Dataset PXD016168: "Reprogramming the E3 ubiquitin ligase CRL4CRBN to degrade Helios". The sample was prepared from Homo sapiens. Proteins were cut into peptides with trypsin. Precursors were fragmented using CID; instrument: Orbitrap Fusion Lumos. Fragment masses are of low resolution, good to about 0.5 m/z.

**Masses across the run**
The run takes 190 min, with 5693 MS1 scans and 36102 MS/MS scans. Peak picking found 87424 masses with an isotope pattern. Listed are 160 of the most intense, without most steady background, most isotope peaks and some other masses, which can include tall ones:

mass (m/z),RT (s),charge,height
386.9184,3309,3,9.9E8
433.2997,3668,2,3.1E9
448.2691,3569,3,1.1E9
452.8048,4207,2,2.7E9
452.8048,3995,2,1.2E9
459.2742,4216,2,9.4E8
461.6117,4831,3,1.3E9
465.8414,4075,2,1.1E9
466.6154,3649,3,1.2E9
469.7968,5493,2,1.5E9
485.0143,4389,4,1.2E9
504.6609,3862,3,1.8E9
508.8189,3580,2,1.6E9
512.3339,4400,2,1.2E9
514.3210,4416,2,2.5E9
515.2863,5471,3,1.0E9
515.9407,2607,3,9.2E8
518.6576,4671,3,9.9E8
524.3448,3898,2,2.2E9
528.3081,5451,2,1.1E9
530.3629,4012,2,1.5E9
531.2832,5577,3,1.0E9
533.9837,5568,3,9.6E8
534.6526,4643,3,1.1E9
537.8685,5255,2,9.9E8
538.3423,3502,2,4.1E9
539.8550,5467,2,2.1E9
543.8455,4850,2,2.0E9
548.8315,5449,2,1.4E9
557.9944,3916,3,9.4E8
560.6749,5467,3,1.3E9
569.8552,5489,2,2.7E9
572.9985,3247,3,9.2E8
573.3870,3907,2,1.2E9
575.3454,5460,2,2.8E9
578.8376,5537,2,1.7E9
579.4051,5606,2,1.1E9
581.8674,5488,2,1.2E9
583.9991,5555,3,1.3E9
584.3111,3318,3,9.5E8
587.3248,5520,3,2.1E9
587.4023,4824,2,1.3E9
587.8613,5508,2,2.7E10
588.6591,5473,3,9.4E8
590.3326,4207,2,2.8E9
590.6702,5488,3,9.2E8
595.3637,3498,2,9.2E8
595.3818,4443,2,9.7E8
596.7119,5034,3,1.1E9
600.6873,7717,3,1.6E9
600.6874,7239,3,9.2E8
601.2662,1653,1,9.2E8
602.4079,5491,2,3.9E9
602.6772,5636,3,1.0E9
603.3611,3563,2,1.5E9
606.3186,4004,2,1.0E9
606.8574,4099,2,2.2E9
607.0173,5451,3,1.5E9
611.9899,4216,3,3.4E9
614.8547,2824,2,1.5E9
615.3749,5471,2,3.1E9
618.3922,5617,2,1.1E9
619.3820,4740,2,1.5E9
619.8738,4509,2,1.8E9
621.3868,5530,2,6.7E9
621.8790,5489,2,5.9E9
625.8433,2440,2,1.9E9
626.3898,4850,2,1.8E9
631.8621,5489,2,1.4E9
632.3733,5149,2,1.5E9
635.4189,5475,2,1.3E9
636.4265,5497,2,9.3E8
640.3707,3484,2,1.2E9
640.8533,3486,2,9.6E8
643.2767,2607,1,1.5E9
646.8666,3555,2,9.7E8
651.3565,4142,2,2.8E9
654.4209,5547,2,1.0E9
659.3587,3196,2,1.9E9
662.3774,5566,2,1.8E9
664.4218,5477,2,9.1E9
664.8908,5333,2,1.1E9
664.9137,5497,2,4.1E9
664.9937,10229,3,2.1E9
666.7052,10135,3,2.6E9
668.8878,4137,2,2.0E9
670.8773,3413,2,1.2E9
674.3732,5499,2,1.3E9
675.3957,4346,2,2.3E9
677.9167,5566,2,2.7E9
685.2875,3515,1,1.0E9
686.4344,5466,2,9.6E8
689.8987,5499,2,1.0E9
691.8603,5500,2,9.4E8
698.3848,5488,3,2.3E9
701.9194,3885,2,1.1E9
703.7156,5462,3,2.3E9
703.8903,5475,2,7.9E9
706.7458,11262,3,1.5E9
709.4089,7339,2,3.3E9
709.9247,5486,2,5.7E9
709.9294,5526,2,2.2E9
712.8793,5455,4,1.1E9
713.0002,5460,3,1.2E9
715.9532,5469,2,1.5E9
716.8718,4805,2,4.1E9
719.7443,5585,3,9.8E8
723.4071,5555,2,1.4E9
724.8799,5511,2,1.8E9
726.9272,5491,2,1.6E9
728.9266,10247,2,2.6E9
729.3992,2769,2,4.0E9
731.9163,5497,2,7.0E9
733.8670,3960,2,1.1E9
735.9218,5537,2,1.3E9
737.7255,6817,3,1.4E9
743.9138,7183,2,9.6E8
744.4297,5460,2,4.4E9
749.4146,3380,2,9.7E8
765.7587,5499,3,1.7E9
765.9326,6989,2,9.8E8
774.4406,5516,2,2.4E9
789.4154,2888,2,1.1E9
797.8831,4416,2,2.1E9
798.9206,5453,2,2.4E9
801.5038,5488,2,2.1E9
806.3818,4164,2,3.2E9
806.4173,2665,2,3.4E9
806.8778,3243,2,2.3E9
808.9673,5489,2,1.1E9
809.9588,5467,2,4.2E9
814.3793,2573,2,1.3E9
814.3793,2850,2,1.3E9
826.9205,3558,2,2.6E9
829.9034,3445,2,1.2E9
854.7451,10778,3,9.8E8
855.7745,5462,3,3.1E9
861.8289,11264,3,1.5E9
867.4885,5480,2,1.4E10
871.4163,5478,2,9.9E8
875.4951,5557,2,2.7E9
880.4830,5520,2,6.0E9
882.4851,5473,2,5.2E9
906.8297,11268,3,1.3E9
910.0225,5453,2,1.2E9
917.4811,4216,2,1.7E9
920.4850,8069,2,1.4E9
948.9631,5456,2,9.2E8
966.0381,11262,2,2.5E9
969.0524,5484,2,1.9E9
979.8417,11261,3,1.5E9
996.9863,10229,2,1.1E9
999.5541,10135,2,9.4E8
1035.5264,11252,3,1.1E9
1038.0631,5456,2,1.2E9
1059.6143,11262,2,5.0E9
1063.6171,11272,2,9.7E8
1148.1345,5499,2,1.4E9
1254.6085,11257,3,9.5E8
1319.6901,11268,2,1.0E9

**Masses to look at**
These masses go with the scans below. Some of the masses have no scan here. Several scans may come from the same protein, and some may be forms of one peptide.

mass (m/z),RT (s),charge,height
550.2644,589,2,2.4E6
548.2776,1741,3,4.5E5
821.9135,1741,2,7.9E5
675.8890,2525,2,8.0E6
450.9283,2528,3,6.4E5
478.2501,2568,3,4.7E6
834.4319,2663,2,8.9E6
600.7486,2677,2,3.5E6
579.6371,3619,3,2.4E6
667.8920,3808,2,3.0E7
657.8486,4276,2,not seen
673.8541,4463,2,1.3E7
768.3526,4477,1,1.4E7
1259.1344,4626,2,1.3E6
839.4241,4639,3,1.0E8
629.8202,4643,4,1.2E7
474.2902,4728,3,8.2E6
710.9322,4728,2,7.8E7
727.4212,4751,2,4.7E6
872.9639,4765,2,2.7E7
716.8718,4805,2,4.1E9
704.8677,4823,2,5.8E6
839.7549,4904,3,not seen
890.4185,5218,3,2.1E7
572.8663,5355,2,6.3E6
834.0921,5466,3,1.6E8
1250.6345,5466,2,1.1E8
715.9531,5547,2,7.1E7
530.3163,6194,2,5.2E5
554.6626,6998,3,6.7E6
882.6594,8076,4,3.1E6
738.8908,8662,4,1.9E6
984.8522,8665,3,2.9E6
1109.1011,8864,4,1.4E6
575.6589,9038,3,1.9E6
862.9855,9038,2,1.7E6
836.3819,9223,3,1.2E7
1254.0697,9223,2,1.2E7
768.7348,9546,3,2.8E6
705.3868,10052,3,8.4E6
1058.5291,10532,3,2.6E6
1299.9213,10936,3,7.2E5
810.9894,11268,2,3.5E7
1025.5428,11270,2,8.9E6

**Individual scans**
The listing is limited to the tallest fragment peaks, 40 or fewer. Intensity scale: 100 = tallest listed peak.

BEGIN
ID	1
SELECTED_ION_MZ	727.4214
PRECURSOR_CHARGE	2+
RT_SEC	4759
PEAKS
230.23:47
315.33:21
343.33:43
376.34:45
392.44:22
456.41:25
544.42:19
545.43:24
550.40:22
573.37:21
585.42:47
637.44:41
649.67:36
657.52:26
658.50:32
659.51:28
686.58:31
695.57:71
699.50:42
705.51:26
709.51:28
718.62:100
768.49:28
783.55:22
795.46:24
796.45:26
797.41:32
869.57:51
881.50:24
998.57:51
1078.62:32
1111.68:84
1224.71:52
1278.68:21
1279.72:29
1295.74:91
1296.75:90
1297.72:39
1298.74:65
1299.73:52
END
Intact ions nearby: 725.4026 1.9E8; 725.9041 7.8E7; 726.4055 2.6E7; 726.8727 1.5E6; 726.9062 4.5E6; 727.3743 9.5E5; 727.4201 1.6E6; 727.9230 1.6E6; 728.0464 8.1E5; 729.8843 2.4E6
Likeliest peptide: [+229.1629]-IIETMSSSK[+229.1629]
Conf.: very strong
Marked peaks:
ion	m/z
y1	376.34
y3	550.40
y4	637.44
y5	768.49
y6	869.57
y7	998.57
y8	1111.68
b1	343.33
b2	456.41
b3	585.42
b4	686.58
b8	1078.62
a1	315.33
prec-H2O^2+	718.62

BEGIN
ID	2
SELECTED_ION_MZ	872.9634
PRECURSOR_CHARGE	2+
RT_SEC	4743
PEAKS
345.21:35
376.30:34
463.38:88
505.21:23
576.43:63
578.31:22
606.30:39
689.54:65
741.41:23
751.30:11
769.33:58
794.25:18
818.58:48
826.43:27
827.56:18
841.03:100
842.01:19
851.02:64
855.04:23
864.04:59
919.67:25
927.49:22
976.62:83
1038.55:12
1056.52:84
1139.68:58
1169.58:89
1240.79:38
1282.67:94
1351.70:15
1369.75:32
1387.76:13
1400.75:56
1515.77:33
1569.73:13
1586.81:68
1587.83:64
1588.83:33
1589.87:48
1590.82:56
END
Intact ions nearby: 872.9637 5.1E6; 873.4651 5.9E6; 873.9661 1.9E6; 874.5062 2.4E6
Likeliest peptide: [+229.1629]-DC[+57.0215]TYGTEIISK[+229.1629]
Conf.: very strong
Marked peaks:
ion	m/z
y1	376.30
y2	463.38
y3	576.43
y4	689.54
y5	818.58
y6	919.67
y7	976.62
y8	1139.68
y9	1240.79
y10	1400.75
b1	345.21
b2	505.21
b3	606.30
b4	769.33
b5	826.43
b6	927.49
b7	1056.52
b8	1169.58
b9	1282.67
b10	1369.75
b4-H2O	751.30
b7-H2O	1038.55
b10-H2O	1351.70
a3	578.31
a4	741.41
prec-H2O^2+	864.04
b5 isotope	827.56

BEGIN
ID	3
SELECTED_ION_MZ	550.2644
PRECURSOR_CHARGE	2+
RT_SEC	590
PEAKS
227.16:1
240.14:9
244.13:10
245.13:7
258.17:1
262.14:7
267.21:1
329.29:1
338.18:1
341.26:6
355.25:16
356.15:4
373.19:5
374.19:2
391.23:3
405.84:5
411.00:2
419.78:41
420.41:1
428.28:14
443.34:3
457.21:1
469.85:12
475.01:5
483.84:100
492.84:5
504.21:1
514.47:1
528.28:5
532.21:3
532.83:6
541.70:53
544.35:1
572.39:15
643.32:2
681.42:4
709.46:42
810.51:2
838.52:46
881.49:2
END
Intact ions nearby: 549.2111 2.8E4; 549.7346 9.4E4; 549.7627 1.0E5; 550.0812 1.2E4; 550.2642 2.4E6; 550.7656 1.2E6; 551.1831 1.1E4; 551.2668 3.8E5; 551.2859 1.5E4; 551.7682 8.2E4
Likeliest peptide: [+229.1629]-VNEHEQD
Conf.: very strong
Marked peaks:
ion	m/z
y2	262.14
y3	391.23
y4	528.28
b2	443.34
b3	572.39
b4	709.46
b4^2+	355.25
b5	838.52
b5^2+	419.78
b6^2+	483.84
y2-H2O	244.13
y3-H2O	373.19
a3	544.35
a4	681.42
a5	810.51
prec-H2O^2+	541.70

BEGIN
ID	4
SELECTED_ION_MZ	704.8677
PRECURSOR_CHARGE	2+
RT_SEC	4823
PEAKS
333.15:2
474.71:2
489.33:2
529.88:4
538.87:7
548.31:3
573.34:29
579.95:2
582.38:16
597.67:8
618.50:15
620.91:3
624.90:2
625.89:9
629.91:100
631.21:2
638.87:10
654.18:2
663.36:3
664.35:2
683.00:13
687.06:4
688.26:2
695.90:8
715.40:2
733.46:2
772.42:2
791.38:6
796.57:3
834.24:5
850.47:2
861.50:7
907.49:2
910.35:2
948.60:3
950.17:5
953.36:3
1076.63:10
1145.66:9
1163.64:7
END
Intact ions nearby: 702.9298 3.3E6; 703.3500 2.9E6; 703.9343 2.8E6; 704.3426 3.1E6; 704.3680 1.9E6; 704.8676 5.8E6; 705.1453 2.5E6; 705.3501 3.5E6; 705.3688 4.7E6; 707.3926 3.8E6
Likeliest peptide: [+229.1629]-GAFIDQSQSLN
Conf.: very strong
Marked peaks:
ion	m/z
y3	333.15
y5	548.31
y7	791.38
b4	618.50
b5	733.46
b6	861.50
b7	948.60
b8	1076.63
b9	1163.64
b5-H2O	715.40
b9-H2O	1145.66
prec-H2O^2+	695.90

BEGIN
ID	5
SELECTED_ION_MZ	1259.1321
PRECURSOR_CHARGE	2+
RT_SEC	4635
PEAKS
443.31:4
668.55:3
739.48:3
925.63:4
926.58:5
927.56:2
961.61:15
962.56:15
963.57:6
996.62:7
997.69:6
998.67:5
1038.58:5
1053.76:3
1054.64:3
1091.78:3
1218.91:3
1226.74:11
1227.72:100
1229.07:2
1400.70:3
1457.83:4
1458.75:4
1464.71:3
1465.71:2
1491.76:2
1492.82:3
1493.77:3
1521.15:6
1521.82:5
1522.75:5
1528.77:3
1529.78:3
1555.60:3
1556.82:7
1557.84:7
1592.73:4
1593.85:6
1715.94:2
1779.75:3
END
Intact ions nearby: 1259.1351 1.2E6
Likeliest peptide: [+229.1629]-AAAPQAWAGPM[+15.9949]EEPPQAQAPPR isolated at M+1
Conf.: very weak
Alternatives: [+229.1629]-AAAPQAWAGPM[+15.9949]EEPPQAQ[+0.9840]APPR - very weak; [+229.1629]-AAAPQAWAGPM[+15.9949]EEPPQ[+0.9840]AQAPPR - very weak
Either deamidation, or the instrument picked a heavier isotope.
Marked peaks under the best match:
ion	m/z
y9	961.61
b3	443.31
b5	668.55
b6	739.48
b7	925.63
b8	996.62
b9	1053.76

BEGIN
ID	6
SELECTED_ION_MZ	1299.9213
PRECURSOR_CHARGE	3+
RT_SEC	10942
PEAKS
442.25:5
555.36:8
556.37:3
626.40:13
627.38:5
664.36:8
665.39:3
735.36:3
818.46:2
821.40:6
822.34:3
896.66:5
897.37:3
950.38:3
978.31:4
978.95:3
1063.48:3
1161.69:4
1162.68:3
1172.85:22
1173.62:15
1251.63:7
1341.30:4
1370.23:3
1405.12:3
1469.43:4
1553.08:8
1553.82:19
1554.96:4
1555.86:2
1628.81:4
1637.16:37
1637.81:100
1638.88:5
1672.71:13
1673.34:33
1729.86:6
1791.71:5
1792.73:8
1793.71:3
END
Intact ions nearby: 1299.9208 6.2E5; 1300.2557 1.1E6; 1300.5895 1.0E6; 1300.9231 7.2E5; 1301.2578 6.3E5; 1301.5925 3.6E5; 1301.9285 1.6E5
Likeliest peptide: [+42.0106]-SAAGLLAPAPAQAGAPPAPEYYPEEDEELESAEDDER
Conf.: strong
Marked peaks:
ion	m/z
y7	821.40
y8	950.38
y9	1063.48
y15	1791.71
y19^2+	1172.85
y30^2+	1637.16
y31^2+	1672.71
b5	442.25
b6	555.36
b7	626.40
b13	1161.69
b6 isotope	556.37
b7 isotope	627.38
y7 isotope	822.34
b13 isotope	1162.68

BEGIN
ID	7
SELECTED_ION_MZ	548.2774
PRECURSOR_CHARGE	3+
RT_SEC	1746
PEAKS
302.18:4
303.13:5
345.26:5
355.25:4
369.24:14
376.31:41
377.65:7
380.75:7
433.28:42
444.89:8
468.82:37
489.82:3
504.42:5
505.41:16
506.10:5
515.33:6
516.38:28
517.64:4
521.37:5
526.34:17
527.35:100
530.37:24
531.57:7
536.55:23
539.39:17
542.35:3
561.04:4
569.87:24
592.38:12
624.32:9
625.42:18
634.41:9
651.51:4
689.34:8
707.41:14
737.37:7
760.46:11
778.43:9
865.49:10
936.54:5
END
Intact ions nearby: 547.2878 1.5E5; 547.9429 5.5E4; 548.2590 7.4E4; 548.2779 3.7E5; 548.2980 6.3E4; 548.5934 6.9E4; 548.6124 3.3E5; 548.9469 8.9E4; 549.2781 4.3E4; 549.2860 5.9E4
Likeliest peptide: [+229.1629]-SC[+57.0215]M[+15.9949]LQADSEK[+229.1629]
Conf.: very strong
Marked peaks:
ion	m/z
y1	376.31
y2	505.41
y3	592.38
y4	707.41
y5	778.43
b3	624.32
b4	737.37
b4^2+	369.24
b5	865.49
b5^2+	433.28
b6	936.54
b6^2+	468.82
b7^2+	526.34
b8^2+	569.87
b9^2+	634.41
y4-H2O	689.34
y5-H2O	760.46
y5-H2O^2+	380.75
y6-H2O^2+	444.89
b9-H2O^2+	625.42
prec-H2O^3+	542.35

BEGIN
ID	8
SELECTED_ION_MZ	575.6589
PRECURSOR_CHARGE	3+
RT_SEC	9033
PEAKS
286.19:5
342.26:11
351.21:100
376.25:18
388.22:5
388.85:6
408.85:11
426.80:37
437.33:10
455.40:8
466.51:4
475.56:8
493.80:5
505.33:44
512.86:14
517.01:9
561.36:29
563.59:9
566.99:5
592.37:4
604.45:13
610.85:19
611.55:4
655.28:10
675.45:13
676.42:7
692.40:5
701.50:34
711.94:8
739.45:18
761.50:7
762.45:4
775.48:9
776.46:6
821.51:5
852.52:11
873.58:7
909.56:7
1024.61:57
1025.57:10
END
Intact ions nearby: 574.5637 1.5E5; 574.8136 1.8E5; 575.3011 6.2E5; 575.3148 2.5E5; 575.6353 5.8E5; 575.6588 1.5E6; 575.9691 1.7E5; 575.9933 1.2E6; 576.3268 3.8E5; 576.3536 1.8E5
Likeliest peptide: [+229.1629]-FSQFLGDPVEK[+229.1629]
Conf.: very strong
Marked peaks:
ion	m/z
y1	376.25
y2	505.33
y3	604.45
y4	701.50
y4^2+	351.21
y5^2+	408.85
y6	873.58
y6^2+	437.33
y7^2+	493.80
b3	592.37
b4	739.45
b5	852.52
b5^2+	426.80
b6	909.56
b6^2+	455.40
b7	1024.61
b7^2+	512.86
b8^2+	561.36
b9^2+	610.85
b7 isotope	1025.57

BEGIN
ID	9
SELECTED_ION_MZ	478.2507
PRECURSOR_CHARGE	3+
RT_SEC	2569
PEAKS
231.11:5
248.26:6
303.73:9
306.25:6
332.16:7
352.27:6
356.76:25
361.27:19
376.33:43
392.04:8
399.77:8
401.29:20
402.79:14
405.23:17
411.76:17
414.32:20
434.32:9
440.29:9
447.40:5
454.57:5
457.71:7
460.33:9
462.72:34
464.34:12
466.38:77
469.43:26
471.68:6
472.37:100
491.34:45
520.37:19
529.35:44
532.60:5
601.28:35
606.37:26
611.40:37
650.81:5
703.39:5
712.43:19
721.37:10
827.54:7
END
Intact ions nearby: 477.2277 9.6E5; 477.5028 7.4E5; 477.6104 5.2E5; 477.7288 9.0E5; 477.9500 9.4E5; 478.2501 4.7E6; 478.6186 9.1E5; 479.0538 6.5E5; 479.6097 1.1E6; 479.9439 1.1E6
Likeliest peptide: [+229.1629]-SFFTDDDK[+229.1629]
Conf.: very strong
Marked peaks:
ion	m/z
y1	376.33
y2	491.34
y3	606.37
y3^2+	303.73
y4	721.37
y4^2+	361.27
y5^2+	411.76
b2	464.34
b3	611.40
b3^2+	306.25
b4	712.43
b4^2+	356.76
b5	827.54
b5^2+	414.32
b7^2+	529.35
y4-H2O	703.39
y4-H2O^2+	352.27
y5-H2O^2+	402.79
b5-H2O^2+	405.23
b6-H2O^2+	462.72
b7-H2O^2+	520.37

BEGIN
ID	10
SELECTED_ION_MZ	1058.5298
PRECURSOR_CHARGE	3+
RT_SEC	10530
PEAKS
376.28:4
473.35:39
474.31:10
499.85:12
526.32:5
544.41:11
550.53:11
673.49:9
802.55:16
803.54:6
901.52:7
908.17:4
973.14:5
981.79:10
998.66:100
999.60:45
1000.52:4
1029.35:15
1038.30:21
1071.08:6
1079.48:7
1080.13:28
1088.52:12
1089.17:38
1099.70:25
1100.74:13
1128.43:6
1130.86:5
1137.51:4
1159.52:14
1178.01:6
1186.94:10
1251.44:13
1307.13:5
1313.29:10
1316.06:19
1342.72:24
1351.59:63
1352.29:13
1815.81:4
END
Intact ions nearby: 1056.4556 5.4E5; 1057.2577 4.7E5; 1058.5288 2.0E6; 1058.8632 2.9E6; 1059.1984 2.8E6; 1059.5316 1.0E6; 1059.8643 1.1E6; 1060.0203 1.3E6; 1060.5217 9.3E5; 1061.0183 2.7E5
Likeliest peptide: ATFMVGSYGPRPEEYEFLTPVEEAPK[+229.1629]
Conf.: very strong
Marked peaks:
ion	m/z
y1	376.28
y2	473.35
y3	544.41
y4	673.49
y5	802.55
y6	901.52
y7	998.66
y7^2+	499.85
y8	1099.70
y17^2+	1130.86
y18^2+	1159.52
b16^2+	908.17
b17^2+	981.79
b18^2+	1038.30
b19^2+	1088.52
b20^2+	1137.51
b21^2+	1186.94
b22^2+	1251.44
b23^2+	1316.06
b24^2+	1351.59
y3-H2O	526.32
b19-H2O^2+	1079.48
y8^2+ or b5	550.53
y2 isotope	474.31
y5 isotope	803.54
y7 isotope	999.60
y8 isotope	1100.74

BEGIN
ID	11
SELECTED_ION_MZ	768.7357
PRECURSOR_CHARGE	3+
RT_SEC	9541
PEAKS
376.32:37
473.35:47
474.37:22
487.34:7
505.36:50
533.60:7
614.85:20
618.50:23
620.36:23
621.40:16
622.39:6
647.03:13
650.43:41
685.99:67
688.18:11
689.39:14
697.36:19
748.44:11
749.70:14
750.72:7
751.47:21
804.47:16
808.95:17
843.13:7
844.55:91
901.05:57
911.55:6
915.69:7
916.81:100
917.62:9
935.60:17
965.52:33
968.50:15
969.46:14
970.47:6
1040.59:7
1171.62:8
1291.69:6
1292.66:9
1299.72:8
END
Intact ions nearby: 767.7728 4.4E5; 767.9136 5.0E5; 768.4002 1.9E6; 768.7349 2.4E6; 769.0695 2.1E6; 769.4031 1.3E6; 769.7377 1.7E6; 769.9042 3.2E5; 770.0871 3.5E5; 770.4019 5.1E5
Likeliest peptide: [+229.1629]-SEDDYEPIITYQFPK[+229.1629] isolated at M+1
Conf.: strong
Marked peaks:
ion	m/z
y1	376.32
y2	473.35
y3	620.36
y4	748.44
y5	911.55
b6	968.50
b9	1291.69
b10-H2O^2+	688.18

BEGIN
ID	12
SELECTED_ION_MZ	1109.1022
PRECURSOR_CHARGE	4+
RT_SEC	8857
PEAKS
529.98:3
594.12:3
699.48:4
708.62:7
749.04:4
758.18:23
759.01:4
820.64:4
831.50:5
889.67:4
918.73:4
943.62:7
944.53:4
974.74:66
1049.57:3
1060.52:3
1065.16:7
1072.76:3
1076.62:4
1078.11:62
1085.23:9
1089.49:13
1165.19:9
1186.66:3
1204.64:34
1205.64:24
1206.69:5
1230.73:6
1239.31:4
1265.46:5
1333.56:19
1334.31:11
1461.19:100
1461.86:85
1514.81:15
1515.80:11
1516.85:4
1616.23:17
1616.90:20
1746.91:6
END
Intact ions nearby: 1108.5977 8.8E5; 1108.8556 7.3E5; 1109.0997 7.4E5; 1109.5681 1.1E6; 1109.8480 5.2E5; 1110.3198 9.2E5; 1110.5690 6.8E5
Likeliest peptide: no reliable match

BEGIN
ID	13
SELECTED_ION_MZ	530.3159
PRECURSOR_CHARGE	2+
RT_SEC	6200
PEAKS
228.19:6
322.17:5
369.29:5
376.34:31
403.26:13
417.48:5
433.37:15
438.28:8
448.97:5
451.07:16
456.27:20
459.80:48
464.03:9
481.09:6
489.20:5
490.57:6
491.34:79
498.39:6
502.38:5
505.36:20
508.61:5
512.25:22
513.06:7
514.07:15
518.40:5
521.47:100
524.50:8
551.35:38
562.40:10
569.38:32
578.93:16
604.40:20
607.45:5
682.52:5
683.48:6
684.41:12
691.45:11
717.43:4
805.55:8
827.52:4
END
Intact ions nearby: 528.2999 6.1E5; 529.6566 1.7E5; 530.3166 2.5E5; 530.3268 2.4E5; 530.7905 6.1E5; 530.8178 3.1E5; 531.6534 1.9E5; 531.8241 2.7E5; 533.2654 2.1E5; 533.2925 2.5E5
Likeliest peptide: [+42.0106]-VLNSLDK[+229.1629]
Conf.: very strong
Marked peaks:
ion	m/z
y1	376.34
y2	491.34
y3	604.40
y4	691.45
y5	805.55
y5^2+	403.26
y6^2+	459.80
b3	369.29
b4	456.27
b5	569.38
b6	684.41
b4-H2O	438.28
b5-H2O	551.35
prec-H2O^2+	521.47

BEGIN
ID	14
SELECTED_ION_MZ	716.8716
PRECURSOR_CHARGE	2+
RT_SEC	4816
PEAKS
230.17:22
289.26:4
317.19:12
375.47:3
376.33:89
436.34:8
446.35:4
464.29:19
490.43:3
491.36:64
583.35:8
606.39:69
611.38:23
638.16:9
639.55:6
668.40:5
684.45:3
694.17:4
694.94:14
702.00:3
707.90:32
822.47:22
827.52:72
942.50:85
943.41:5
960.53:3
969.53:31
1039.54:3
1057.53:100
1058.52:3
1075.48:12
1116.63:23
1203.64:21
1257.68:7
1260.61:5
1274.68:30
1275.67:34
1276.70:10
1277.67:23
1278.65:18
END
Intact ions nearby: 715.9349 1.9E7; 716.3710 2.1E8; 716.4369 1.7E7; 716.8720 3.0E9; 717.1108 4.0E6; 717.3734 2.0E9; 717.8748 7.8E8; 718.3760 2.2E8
The same neutral mass as scan 9, in a different charge state, but 37 min later. The peaks in common include scan 9's b2, b3, b5, y1, y2 and y3.
Likeliest peptide: [+229.1629]-SFFTDDDK[+229.1629]
Conf.: very strong
Marked peaks:
ion	m/z
y1	376.33
y2	491.36
y3	606.39
y5	822.47
y6	969.53
y7	1116.63
b1	317.19
b2	464.29
b3	611.38
b5	827.52
b6	942.50
b7	1057.53
b2-H2O	446.35
b7-H2O	1039.54
a1	289.26
a2	436.34
a3	583.35
a4	684.45
prec-H2O^2+	707.90
b6 isotope	943.41
b7 isotope	1058.52

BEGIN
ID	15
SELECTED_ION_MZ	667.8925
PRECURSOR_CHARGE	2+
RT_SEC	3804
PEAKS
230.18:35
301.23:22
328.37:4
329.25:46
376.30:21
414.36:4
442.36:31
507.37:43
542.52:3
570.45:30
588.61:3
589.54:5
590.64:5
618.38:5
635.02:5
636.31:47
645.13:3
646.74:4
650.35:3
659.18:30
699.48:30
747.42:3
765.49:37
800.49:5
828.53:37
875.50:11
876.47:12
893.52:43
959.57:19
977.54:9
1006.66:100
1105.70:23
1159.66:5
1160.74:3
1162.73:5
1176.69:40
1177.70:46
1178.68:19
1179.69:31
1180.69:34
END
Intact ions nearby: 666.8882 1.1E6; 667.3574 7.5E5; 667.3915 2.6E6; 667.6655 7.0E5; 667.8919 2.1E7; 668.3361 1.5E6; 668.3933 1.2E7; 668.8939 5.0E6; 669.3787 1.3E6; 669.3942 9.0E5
Likeliest peptide: [+229.1629]-VLQEEMK[+229.1629]
Conf.: very strong
Marked peaks:
ion	m/z
y1	376.30
y2	507.37
y3	636.31
y4	765.49
y5	893.52
y6	1006.66
b1	329.25
b2	442.36
b3	570.45
b4	699.48
b5	828.53
b6	959.57
y3-H2O	618.38
y4-H2O	747.42
y5-H2O	875.50
y5-NH3	876.47
a1	301.23
a2	414.36
a3	542.52
a5	800.49
prec-H2O^2+	659.18

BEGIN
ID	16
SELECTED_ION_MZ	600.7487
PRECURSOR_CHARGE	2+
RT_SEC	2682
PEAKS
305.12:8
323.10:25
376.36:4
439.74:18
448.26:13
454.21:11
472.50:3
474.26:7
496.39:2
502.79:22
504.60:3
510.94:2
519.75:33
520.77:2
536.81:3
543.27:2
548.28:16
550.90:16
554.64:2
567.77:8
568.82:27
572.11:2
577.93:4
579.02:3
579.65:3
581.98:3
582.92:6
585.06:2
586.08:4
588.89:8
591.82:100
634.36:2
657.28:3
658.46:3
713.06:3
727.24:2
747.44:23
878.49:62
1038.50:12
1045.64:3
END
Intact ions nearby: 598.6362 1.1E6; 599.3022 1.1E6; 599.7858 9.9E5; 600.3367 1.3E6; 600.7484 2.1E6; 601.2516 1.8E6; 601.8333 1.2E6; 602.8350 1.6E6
Likeliest peptide: [+229.1629]-DEC[+57.0215]LMC[+57.0215]GS
Conf.: very strong
Marked peaks:
ion	m/z
y3	323.10
y4	454.21
y6	727.24
b2	474.26
b3	634.36
b4	747.44
b5	878.49
b6	1038.50
y3-H2O	305.12
prec-H2O^2+	591.82

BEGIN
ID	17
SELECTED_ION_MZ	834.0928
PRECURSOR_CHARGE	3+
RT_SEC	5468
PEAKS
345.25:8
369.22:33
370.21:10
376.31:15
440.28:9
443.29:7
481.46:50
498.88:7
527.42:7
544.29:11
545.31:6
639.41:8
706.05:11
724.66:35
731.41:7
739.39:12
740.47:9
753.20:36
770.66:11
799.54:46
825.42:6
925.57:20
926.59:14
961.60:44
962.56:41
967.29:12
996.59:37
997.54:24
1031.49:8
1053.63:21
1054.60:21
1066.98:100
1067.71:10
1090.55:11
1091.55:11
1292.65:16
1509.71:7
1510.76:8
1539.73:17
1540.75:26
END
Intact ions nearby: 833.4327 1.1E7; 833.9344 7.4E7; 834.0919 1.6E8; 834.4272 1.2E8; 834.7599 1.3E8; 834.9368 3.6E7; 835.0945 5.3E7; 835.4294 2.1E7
Likeliest peptide: [+229.1629]-AAAPQAWAGPMEEPPQAQAPPR
Conf.: strong
Marked peaks:
ion	m/z
y3	369.22
y4	440.28
y6	639.41
y9	961.60
y9^2+	481.46
y10	1090.55
y13^2+	724.66
y14^2+	753.20
b3	443.29
b6	739.39
b7	925.57
b8	996.59
b8^2+	498.88
b9	1053.63
b9^2+	527.42
b12^2+	706.05
b13	1539.73
b13^2+	770.66
b17^2+	967.29
b18^2+	1031.49
b19^2+	1066.98
y3 isotope	370.21
b7 isotope	926.59
b8 isotope	997.54

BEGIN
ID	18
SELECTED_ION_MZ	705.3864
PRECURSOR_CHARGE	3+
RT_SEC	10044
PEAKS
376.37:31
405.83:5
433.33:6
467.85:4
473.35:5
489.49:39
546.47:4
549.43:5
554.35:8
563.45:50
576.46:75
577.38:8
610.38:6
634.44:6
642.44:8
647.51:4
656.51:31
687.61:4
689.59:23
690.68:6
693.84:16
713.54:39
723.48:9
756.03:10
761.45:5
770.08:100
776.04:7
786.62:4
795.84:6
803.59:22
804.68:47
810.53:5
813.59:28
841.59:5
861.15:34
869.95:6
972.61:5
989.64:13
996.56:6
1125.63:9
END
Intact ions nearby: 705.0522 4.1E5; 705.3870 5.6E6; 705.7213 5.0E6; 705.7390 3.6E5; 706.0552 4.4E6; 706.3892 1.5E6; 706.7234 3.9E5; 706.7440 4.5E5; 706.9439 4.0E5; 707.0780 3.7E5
Likeliest peptide: [+229.1629]-QDHLSWEWNLSIK[+229.1629]
Conf.: very strong
Marked peaks:
ion	m/z
y1	376.37
y2	489.49
y3	576.46
y4	689.59
y5	803.59
y6	989.64
b2	473.35
b3	610.38
b4	723.48
b5	810.53
b5^2+	405.83
b6	996.56
b7	1125.63
b7^2+	563.45
b8^2+	656.51
b9^2+	713.54
b10^2+	770.08
b11^2+	813.59
y5-NH3	786.62
y6-NH3	972.61
y9-H2O^2+	687.61
b7-H2O^2+	554.35
b8-H2O^2+	647.51
b11-H2O^2+	804.68
b12-H2O^2+	861.15
y3 isotope	577.38
y4 isotope	690.68

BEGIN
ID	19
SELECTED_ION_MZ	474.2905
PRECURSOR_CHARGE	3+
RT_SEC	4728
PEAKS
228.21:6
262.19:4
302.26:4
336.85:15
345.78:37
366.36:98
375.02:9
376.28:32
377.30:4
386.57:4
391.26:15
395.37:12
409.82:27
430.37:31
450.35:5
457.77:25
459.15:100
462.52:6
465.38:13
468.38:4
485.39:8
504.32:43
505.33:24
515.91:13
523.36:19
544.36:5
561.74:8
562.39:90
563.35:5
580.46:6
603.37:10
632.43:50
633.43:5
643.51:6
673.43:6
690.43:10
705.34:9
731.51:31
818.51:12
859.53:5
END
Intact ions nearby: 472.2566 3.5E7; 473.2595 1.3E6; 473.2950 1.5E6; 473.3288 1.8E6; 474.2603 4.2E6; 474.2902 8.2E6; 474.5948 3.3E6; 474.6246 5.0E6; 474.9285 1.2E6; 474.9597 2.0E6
Likeliest peptide: [+229.1629]-GVVFVQGEK[+229.1629]
Conf.: very strong
Marked peaks:
ion	m/z
y1	376.28
y2	505.33
y3	562.39
y4	690.43
y4^2+	345.78
y5^2+	395.37
b3	485.39
b4	632.43
b5	731.51
b5^2+	366.36
b6	859.53
b6^2+	430.37
b7^2+	459.15
b8^2+	523.36
y3-H2O	544.36
y4-NH3	673.43
y4-H2O^2+	336.85
y1 isotope	377.30
y3 isotope	563.35
b4 isotope	633.43

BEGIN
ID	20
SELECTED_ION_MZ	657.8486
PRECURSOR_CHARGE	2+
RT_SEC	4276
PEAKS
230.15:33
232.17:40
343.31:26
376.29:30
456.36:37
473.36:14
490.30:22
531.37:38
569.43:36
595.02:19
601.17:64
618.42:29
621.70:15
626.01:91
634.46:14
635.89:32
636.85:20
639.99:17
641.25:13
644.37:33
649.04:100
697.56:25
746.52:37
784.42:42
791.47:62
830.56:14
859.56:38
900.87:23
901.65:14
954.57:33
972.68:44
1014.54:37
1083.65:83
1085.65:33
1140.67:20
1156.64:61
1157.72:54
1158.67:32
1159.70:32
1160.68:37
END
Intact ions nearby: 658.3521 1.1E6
Likeliest peptide: [+229.1629]-ATELFYEGR
Conf.: very strong
Marked peaks:
ion	m/z
y2	232.17
y6	784.42
y8	1014.54
b3	531.37
b4	644.37
b5	791.47
b6	954.57
b7	1083.65
b8	1140.67
prec-H2O^2+	649.04

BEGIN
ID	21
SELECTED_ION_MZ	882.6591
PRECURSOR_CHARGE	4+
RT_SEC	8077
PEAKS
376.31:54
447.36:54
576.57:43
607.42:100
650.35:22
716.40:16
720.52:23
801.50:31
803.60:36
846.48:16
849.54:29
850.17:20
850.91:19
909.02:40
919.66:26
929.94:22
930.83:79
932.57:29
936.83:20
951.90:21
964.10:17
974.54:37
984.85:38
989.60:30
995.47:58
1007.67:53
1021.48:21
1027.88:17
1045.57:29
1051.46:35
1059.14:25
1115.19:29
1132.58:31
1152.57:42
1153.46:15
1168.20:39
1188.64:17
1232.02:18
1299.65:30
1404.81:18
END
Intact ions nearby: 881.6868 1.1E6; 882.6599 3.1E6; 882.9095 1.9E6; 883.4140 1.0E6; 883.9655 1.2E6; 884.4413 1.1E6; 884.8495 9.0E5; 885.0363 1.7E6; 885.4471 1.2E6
Likeliest peptide: [+229.1629]-EGTQASEGYFSQSQEEEFAQSEELC[+57.0215]AK[+229.1629]
Conf.: very strong
Marked peaks:
ion	m/z
y1	376.31
y2	447.36
y3	607.42
y4	720.52
y5	849.54
y14^2+	964.10
y15^2+	1007.67
y17^2+	1115.19
y18^2+	1188.64
b5	716.40
b6	803.60
b7	932.57
b8	989.60
b9	1152.57
b10	1299.65
b10^2+	650.35
b13^2+	801.50
b15^2+	929.94
b17^2+	1059.14
b18^2+	1132.58
b19^2+	1168.20
b20^2+	1232.02
b23^2+	1404.81
b9 isotope	1153.46

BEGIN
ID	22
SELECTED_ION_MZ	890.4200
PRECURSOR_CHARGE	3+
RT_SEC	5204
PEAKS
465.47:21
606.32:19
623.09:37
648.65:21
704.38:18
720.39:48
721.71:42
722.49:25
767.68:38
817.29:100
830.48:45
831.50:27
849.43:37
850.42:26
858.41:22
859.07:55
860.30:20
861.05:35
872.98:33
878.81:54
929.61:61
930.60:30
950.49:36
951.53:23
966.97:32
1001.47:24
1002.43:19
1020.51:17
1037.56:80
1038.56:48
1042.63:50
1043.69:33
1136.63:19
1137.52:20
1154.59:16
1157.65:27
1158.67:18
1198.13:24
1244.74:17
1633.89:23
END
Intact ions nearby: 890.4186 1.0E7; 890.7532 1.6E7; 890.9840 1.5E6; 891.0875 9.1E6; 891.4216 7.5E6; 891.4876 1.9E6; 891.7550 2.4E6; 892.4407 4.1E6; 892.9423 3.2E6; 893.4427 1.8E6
Likeliest peptide: [+229.1629]-IEDGSVVLDSC[+57.0215]EVSTENDQSTR
Conf.: very strong
Marked peaks:
ion	m/z
y5	606.32
y6	720.39
y7	849.43
y8	950.49
y9	1037.56
y10	1136.63
b6	830.48
b7	929.61
b7^2+	465.47
b8	1042.63
b9	1157.65
b10	1244.74
b10^2+	623.09
b12^2+	767.68
b13^2+	817.29
y9-NH3	1020.51
y12-H2O^2+	704.38
b6 isotope	831.50
y7 isotope	850.42
b7 isotope	930.60
y8 isotope	951.53
y9 isotope	1038.56
b8 isotope	1043.69
b9 isotope	1158.67

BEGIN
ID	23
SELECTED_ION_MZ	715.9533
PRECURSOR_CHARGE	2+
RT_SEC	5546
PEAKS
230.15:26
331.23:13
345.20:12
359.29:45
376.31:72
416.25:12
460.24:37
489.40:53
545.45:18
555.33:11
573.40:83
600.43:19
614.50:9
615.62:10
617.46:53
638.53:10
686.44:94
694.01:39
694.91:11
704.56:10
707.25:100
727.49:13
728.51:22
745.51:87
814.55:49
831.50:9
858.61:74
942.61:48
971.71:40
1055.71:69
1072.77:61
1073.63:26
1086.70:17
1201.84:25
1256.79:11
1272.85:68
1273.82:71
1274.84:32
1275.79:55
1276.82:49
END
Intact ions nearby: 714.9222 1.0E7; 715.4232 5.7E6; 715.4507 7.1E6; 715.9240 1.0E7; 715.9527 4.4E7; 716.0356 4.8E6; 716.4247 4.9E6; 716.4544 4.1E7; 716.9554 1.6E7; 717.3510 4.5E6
Likeliest peptide: [+229.1629]-ETLIQQLK[+229.1629]
Conf.: strong
Alternatives: [+229.1629]-ETLIQQIK[+229.1629] - very weak
Leucine and isoleucine cannot be told apart here.
Marked peaks under the best match:
ion	m/z
y1	376.31
y2	489.40
y3	617.46
y4	745.51
y5	858.61
y6	971.71
y7	1072.77
b1	359.29
b2	460.24
b3	573.40
b4	686.44
b5	814.55
b6	942.61
b7	1055.71
y3-NH3	600.43
y4-H2O	727.49
y4-NH3	728.51
b3-H2O	555.33
a1	331.23
a3	545.45
prec-H2O^2+	707.25
y7 isotope	1073.63

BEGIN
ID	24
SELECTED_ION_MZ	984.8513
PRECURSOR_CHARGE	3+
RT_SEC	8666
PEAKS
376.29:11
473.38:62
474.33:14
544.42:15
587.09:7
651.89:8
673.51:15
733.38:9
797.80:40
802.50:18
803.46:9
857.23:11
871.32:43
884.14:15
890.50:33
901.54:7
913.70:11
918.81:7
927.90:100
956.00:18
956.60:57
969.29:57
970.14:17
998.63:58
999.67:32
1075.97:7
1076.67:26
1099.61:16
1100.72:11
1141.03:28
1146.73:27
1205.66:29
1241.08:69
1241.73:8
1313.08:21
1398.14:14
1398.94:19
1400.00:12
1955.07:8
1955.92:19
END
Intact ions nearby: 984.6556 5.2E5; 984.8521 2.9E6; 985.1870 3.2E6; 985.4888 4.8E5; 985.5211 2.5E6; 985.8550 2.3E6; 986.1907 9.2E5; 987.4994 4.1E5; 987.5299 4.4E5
Relative to scan 10, the neutral mass is about 221.04 Da lighter. Recurring here: that scan's y1, y3, y4, y5, y6, y7 and y8. Shifted by that mass, divided by the ion's charge: scan 10's b16^2+ to 797.80 (b12^2+ here), b17^2+ to 871.32 (b13^2+ here), b18^2+ to 927.90 (b14^2+ here), b21^2+ to 1075.97 (b17^2+ here), b22^2+ to 1141.03 (b18^2+ here).
Likeliest peptide: [+229.1629]-VGSYGPRPEEYEFLTPVEEAPK[+229.1629]
Conf.: very strong
Marked peaks:
ion	m/z
y1	376.29
y3	544.42
y4	673.51
y5	802.50
y6	901.54
y7	998.63
y8	1099.61
y13^2+	890.50
y21^2+	1313.08
b9^2+	587.09
b12^2+	797.80
b13^2+	871.32
b14^2+	927.90
b15	1955.07
b17^2+	1075.97
b18^2+	1141.03
b15-H2O^2+	969.29
y2 or b3	473.38
y19^2+ or b20^2+	1241.08
y5 isotope	803.46
y7 isotope	999.67
y8 isotope	1100.72

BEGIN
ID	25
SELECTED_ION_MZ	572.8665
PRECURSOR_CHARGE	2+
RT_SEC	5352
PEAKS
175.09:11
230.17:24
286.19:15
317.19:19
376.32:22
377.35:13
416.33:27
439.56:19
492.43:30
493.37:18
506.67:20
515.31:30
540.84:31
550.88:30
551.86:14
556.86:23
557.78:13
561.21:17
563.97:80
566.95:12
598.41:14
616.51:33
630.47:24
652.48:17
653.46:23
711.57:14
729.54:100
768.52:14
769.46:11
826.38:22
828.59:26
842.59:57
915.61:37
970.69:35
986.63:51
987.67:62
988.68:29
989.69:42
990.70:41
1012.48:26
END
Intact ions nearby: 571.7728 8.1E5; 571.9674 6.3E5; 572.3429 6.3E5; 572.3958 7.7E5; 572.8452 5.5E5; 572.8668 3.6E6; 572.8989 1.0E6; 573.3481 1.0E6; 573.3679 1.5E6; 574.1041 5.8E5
Likeliest peptide: [+229.1629]-SVVTLLQR
Conf.: very strong
Marked peaks:
ion	m/z
y1	175.09
y5	630.47
y6	729.54
y7	828.59
b1	317.19
b3	515.31
b4	616.51
b6	842.59
b7	970.69
y2-NH3	286.19
b4-H2O	598.41
b5-H2O	711.57
y3 or b2	416.33
prec-H2O^2+	563.97

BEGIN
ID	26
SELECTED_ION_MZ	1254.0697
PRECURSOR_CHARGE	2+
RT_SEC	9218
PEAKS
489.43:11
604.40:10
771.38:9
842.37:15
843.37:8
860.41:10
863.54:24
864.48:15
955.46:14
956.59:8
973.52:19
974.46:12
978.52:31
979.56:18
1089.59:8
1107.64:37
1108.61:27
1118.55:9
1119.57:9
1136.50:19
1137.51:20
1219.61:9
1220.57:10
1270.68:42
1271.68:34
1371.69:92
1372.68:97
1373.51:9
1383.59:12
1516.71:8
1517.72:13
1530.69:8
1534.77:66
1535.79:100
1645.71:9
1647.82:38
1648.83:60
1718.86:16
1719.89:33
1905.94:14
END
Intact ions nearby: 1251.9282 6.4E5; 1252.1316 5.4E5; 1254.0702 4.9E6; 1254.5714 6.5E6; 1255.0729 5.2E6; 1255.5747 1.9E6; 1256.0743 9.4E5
Likeliest peptide: EESAADWALYTYEDGSDDLK[+229.1629]
Conf.: very strong
Marked peaks:
ion	m/z
y2	489.43
y3	604.40
y6	863.54
y7	978.52
y8	1107.64
y9	1270.68
y10	1371.69
y11	1534.77
y12	1647.82
y13	1718.86
b8	860.41
b9	973.52
b10	1136.50
y8-H2O	1089.59
y11-H2O	1516.71
y11-NH3	1517.72
b7-H2O	771.38
b8-H2O	842.37
b9-H2O	955.46
b10-H2O	1118.55
b11-H2O	1219.61
b11-NH3	1220.57
a12	1372.68
b8-H2O isotope	843.37
y6 isotope	864.48
b9-H2O isotope	956.59
b9 isotope	974.46
y7 isotope	979.56
y8 isotope	1108.61
y9 isotope	1271.68

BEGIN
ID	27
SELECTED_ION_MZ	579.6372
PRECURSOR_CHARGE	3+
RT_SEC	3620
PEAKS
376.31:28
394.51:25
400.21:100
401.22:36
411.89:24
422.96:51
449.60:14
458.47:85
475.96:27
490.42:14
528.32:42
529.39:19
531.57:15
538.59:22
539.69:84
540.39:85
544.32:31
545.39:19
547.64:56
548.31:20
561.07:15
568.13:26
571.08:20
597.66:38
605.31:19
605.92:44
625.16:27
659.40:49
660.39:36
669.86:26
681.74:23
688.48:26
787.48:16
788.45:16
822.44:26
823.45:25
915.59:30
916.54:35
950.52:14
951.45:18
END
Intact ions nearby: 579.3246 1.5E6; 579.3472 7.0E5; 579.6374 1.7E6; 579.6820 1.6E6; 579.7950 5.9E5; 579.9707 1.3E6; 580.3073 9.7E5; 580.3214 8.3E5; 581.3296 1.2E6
Likeliest peptide: [+229.1629]-AVSSNVGAYMQPGAR
Conf.: strong
Marked peaks:
ion	m/z
y4	400.21
y5	528.32
y6	659.40
y7	822.44
y7^2+	411.89
y9	950.52
y9^2+	475.96
b5	688.48
b6	787.48
b7^2+	422.96
b8	915.59
b8^2+	458.47
b9^2+	539.69
b10^2+	605.31
y4 isotope	401.22
y5 isotope	529.39

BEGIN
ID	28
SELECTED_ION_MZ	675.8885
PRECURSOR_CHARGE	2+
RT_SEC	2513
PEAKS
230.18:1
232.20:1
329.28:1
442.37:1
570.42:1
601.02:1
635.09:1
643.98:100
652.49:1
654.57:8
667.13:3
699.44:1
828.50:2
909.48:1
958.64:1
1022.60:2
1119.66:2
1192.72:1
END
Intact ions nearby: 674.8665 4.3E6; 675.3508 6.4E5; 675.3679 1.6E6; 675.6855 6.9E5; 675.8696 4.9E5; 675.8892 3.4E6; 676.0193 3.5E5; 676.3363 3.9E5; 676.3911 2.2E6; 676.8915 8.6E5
Against scan 15, this peptide measures about 15.99 Da heavier. The peaks in common include scan 15's b1, b2, b3, b4 and b5. Shifted by that mass: that scan's y3 to 652.49, y6 to 1022.60.
Likeliest peptide: [+229.1629]-VLQEEM[+15.9949]K[+229.1629]
Conf.: strong
Marked peaks:
ion	m/z
y3	652.49
y6	1022.60
b1	329.28
b2	442.37
b3	570.42
b4	699.44
b5	828.50
prec-H2O^2+	667.13

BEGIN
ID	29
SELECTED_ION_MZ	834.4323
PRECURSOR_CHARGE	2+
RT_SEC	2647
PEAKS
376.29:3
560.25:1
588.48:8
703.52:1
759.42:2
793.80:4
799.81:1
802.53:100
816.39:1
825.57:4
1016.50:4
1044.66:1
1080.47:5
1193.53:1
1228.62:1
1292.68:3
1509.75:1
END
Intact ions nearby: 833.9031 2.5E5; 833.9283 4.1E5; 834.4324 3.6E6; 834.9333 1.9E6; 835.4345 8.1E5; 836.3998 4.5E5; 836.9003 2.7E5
Likeliest peptide: [+229.1629]-SNEM[+15.9949]EEDLVK[+229.1629]
Conf.: strong
Marked peaks:
ion	m/z
y1	376.29
y3	588.48
y4	703.52
b3	560.25
b7	1080.47
b8	1193.53
b9	1292.68
prec-H2O^2+	825.57

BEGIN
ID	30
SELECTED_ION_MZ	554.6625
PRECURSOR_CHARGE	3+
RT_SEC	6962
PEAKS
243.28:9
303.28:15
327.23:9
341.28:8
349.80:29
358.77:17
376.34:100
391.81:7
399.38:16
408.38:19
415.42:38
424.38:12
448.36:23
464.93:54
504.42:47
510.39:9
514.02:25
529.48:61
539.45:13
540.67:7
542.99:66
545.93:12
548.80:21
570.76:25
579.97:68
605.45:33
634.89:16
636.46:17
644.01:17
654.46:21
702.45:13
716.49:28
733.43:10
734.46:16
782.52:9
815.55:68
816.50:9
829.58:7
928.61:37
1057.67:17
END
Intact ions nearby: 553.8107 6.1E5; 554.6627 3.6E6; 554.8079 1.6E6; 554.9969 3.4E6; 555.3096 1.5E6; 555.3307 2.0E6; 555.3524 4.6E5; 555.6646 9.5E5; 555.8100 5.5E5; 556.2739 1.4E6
Likeliest peptide: [+229.1629]-ELETILETQK[+229.1629]
Conf.: very strong
Marked peaks:
ion	m/z
y1	376.34
y2	504.42
y3	605.45
y3^2+	303.28
y4	734.46
y5^2+	424.38
b4	702.45
b5	815.55
b5^2+	408.38
b6	928.61
b6^2+	464.93
b7	1057.67
b7^2+	529.48
b8^2+	579.97
y4-H2O	716.49
y5-H2O	829.58
y5-H2O^2+	415.42
b5-H2O^2+	399.38
b9-H2O^2+	634.89
prec-H2O^3+	548.80
b5 isotope	816.50

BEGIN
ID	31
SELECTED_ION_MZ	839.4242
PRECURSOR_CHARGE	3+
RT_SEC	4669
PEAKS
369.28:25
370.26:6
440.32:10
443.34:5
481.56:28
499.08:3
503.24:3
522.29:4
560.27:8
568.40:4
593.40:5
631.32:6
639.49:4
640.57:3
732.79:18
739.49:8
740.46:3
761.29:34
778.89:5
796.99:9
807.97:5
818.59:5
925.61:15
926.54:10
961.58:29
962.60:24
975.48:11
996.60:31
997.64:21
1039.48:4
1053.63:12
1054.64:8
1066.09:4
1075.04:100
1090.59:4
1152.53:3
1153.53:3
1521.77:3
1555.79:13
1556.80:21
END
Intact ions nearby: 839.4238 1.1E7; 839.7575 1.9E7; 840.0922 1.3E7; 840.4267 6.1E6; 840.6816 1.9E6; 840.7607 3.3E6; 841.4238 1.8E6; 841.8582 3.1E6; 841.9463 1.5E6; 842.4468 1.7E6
Against scan 17, the neutral mass is about 15.99 Da heavier. Shared peaks include scan 17's b8, b9, y3, y4, y6, y9, y9^2+ and y10. Moved by the same mass, divided by the ion's charge: scan 17's b13 to 1555.79, y13^2+ to 732.79, y14^2+ to 761.29.
Likeliest peptide: [+229.1629]-AAAPQAWAGPM[+15.9949]EEPPQAQAPPR
Conf.: very strong
Marked peaks:
ion	m/z
y3	369.28
y4	440.32
y5	568.40
y6	639.49
y9	961.58
y9^2+	481.56
y10	1090.59
y13^2+	732.79
y14^2+	761.29
b3	443.34
b6	739.49
b7	925.61
b8	996.60
b9	1053.63
b13	1555.79
b4-H2O	522.29
y3 isotope	370.26
b6 isotope	740.46
b7 isotope	926.54
b8 isotope	997.64
b9 isotope	1054.64

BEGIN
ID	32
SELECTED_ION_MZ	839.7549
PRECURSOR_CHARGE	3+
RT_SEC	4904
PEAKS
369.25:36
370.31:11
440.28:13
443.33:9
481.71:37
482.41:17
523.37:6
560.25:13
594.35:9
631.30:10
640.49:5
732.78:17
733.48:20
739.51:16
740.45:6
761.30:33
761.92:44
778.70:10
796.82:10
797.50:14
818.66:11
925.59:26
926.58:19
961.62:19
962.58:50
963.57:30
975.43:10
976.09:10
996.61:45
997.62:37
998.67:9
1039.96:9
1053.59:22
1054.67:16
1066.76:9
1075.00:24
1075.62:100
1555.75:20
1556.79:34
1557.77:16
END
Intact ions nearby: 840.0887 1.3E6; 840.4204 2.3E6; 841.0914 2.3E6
Likeliest peptide: [+229.1629]-AAAPQAWAGPM[+15.9949]EEPPQAQ[+0.9840]APPR
Conf.: weak
Alternatives: [+229.1629]-AAAPQAWAGPM[+15.9949]EEPPQ[+0.9840]AQAPPR - very weak
These differ only in where the modification sits.
Marked peaks under the best match:
ion	m/z
y3	369.25
y4	440.28
y9	962.58
y9^2+	481.71
y13^2+	732.78
y14^2+	761.30
y15^2+	796.82
b3	443.33
b6	739.51
b8	996.61
b9	1053.59
b13	1555.75
b13^2+	778.70
b17^2+	975.43
b18^2+	1039.96
b19^2+	1075.00
b4-NH3	523.37
b7 or y17^2+	925.59
y3 isotope	370.31
b6 isotope	740.45
y9 isotope	963.57
b9 isotope	1054.67

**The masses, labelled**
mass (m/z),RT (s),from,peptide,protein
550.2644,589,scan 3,[+229.1629]-VNEHEQD,CUSTOS
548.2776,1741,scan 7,[+229.1629]-SC[+57.0215]M[+15.9949]LQADSEK[+229.1629],ACAP2 (or a close relative)
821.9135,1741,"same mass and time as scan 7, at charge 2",[+229.1629]-SC[+57.0215]M[+15.9949]LQADSEK[+229.1629],ACAP2 (or a close relative)
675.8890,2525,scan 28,[+229.1629]-VLQEEM[+15.9949]K[+229.1629],EFL1 (or a close relative)
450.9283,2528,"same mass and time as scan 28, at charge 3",[+229.1629]-VLQEEM[+15.9949]K[+229.1629],EFL1 (or a close relative)
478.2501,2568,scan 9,[+229.1629]-SFFTDDDK[+229.1629],ARHGDIB
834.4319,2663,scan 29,[+229.1629]-SNEM[+15.9949]EEDLVK[+229.1629],KIF20B
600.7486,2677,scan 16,[+229.1629]-DEC[+57.0215]LMC[+57.0215]GS,RRM1
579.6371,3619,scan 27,[+229.1629]-AVSSNVGAYMQPGAR,TFIP11
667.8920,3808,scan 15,[+229.1629]-VLQEEMK[+229.1629],EFL1 (or a close relative)
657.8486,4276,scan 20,[+229.1629]-ATELFYEGR,KDM8
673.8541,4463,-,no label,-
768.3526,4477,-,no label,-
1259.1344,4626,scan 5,[+229.1629]-AAAPQAWAGPM[+15.9949]EEPPQAQAPPR isolated at M+1 (uncertain),DBN1
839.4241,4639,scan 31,[+229.1629]-AAAPQAWAGPM[+15.9949]EEPPQAQAPPR,DBN1
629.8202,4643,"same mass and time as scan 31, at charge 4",[+229.1629]-AAAPQAWAGPM[+15.9949]EEPPQAQAPPR,DBN1
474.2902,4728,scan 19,[+229.1629]-GVVFVQGEK[+229.1629],TFIP11
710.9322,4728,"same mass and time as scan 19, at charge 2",[+229.1629]-GVVFVQGEK[+229.1629],TFIP11
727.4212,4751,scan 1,[+229.1629]-IIETMSSSK[+229.1629],KIF20B
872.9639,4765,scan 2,[+229.1629]-DC[+57.0215]TYGTEIISK[+229.1629],TFIP11
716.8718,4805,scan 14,[+229.1629]-SFFTDDDK[+229.1629],ARHGDIB
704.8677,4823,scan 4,[+229.1629]-GAFIDQSQSLN,RRM1
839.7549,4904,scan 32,[+229.1629]-AAAPQAWAGPM[+15.9949]EEPPQAQ[+0.9840]APPR (site uncertain),DBN1
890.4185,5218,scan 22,[+229.1629]-IEDGSVVLDSC[+57.0215]EVSTENDQSTR,KIF20B
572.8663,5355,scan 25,[+229.1629]-SVVTLLQR,KDM8
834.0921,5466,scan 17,[+229.1629]-AAAPQAWAGPMEEPPQAQAPPR,DBN1
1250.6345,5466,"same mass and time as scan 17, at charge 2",[+229.1629]-AAAPQAWAGPMEEPPQAQAPPR,DBN1
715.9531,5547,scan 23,[+229.1629]-ETLIQQLK[+229.1629],KIF20B (or a close relative)
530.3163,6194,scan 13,[+42.0106]-VLNSLDK[+229.1629],EFL1
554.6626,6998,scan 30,[+229.1629]-ELETILETQK[+229.1629],KIF20B
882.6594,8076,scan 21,[+229.1629]-EGTQASEGYFSQSQEEEFAQSEELC[+57.0215]AK[+229.1629],DBN1
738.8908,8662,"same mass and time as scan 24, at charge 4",[+229.1629]-VGSYGPRPEEYEFLTPVEEAPK[+229.1629],ARHGDIB
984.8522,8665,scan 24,[+229.1629]-VGSYGPRPEEYEFLTPVEEAPK[+229.1629],ARHGDIB
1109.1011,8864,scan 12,no label,-
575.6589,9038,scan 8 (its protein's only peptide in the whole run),[+229.1629]-FSQFLGDPVEK[+229.1629],EFCAB14 (rests on one peptide)
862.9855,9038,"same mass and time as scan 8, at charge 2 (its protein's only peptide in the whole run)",[+229.1629]-FSQFLGDPVEK[+229.1629],EFCAB14 (rests on one peptide)
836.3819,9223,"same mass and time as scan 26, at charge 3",EESAADWALYTYEDGSDDLK[+229.1629],DBN1
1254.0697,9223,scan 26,EESAADWALYTYEDGSDDLK[+229.1629],DBN1
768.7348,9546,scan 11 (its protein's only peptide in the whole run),[+229.1629]-SEDDYEPIITYQFPK[+229.1629] isolated at M+1,DENND2D (rests on one peptide)
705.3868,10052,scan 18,[+229.1629]-QDHLSWEWNLSIK[+229.1629],ARHGDIB
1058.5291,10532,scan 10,ATFMVGSYGPRPEEYEFLTPVEEAPK[+229.1629],ARHGDIB
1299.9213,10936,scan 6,[+42.0106]-SAAGLLAPAPAQAGAPPAPEYYPEEDEELESAEDDER,SUDS3
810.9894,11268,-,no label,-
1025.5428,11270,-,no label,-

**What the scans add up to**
- Scans 1, 22, 23, 29 and 30: 5 peptides of Kinesin-like protein KIF20B (KIF20B, Q96Q89). These scans cover residues 1118-1125, 1165-1174, 1596-1617, 1658-1667 and 1751-1759 of its 1820 residues. 1 of the peptides could also come from a close relative.
- Scans 2, 19 and 27: 3 peptides of Tuftelin-interacting protein 11 (TFIP11, Q9UBB9). These scans cover residues 444-454, 714-728 and 814-822 of its 837 residues.
- Scans 4 and 16: 2 peptides of Ribonucleoside-diphosphate reductase large subunit (RRM1, P23921). These scans cover residues 699-709 and 785-792 of its 792 residues.
- Scans 5, 17, 21, 26, 31 and 32: 3 peptides of Drebrin (DBN1, Q16643). These scans cover residues 23-42, 391-412 and 589-615 of its 649 residues.
- Scans 9, 10, 14, 18 and 24: 4 peptides of Rho GDP-dissociation inhibitor 2 (ARHGDIB, P52566). These scans cover residues 139-164 and 176-196 of its 201 residues.
- Scans 13, 15 and 28: 2 peptides of Elongation factor-like GTPase 1 (EFL1, Q7Z2Z2). These scans cover residues 2-8 and 1010-1016 of its 1120 residues. 1 of the peptides could also come from a close relative.
- Scans 20 and 25: 2 peptides of Bifunctional peptidase and arginyl-hydroxylase JMJD5 (KDM8, Q8N371). These scans cover residues 44-60 of its 416 residues.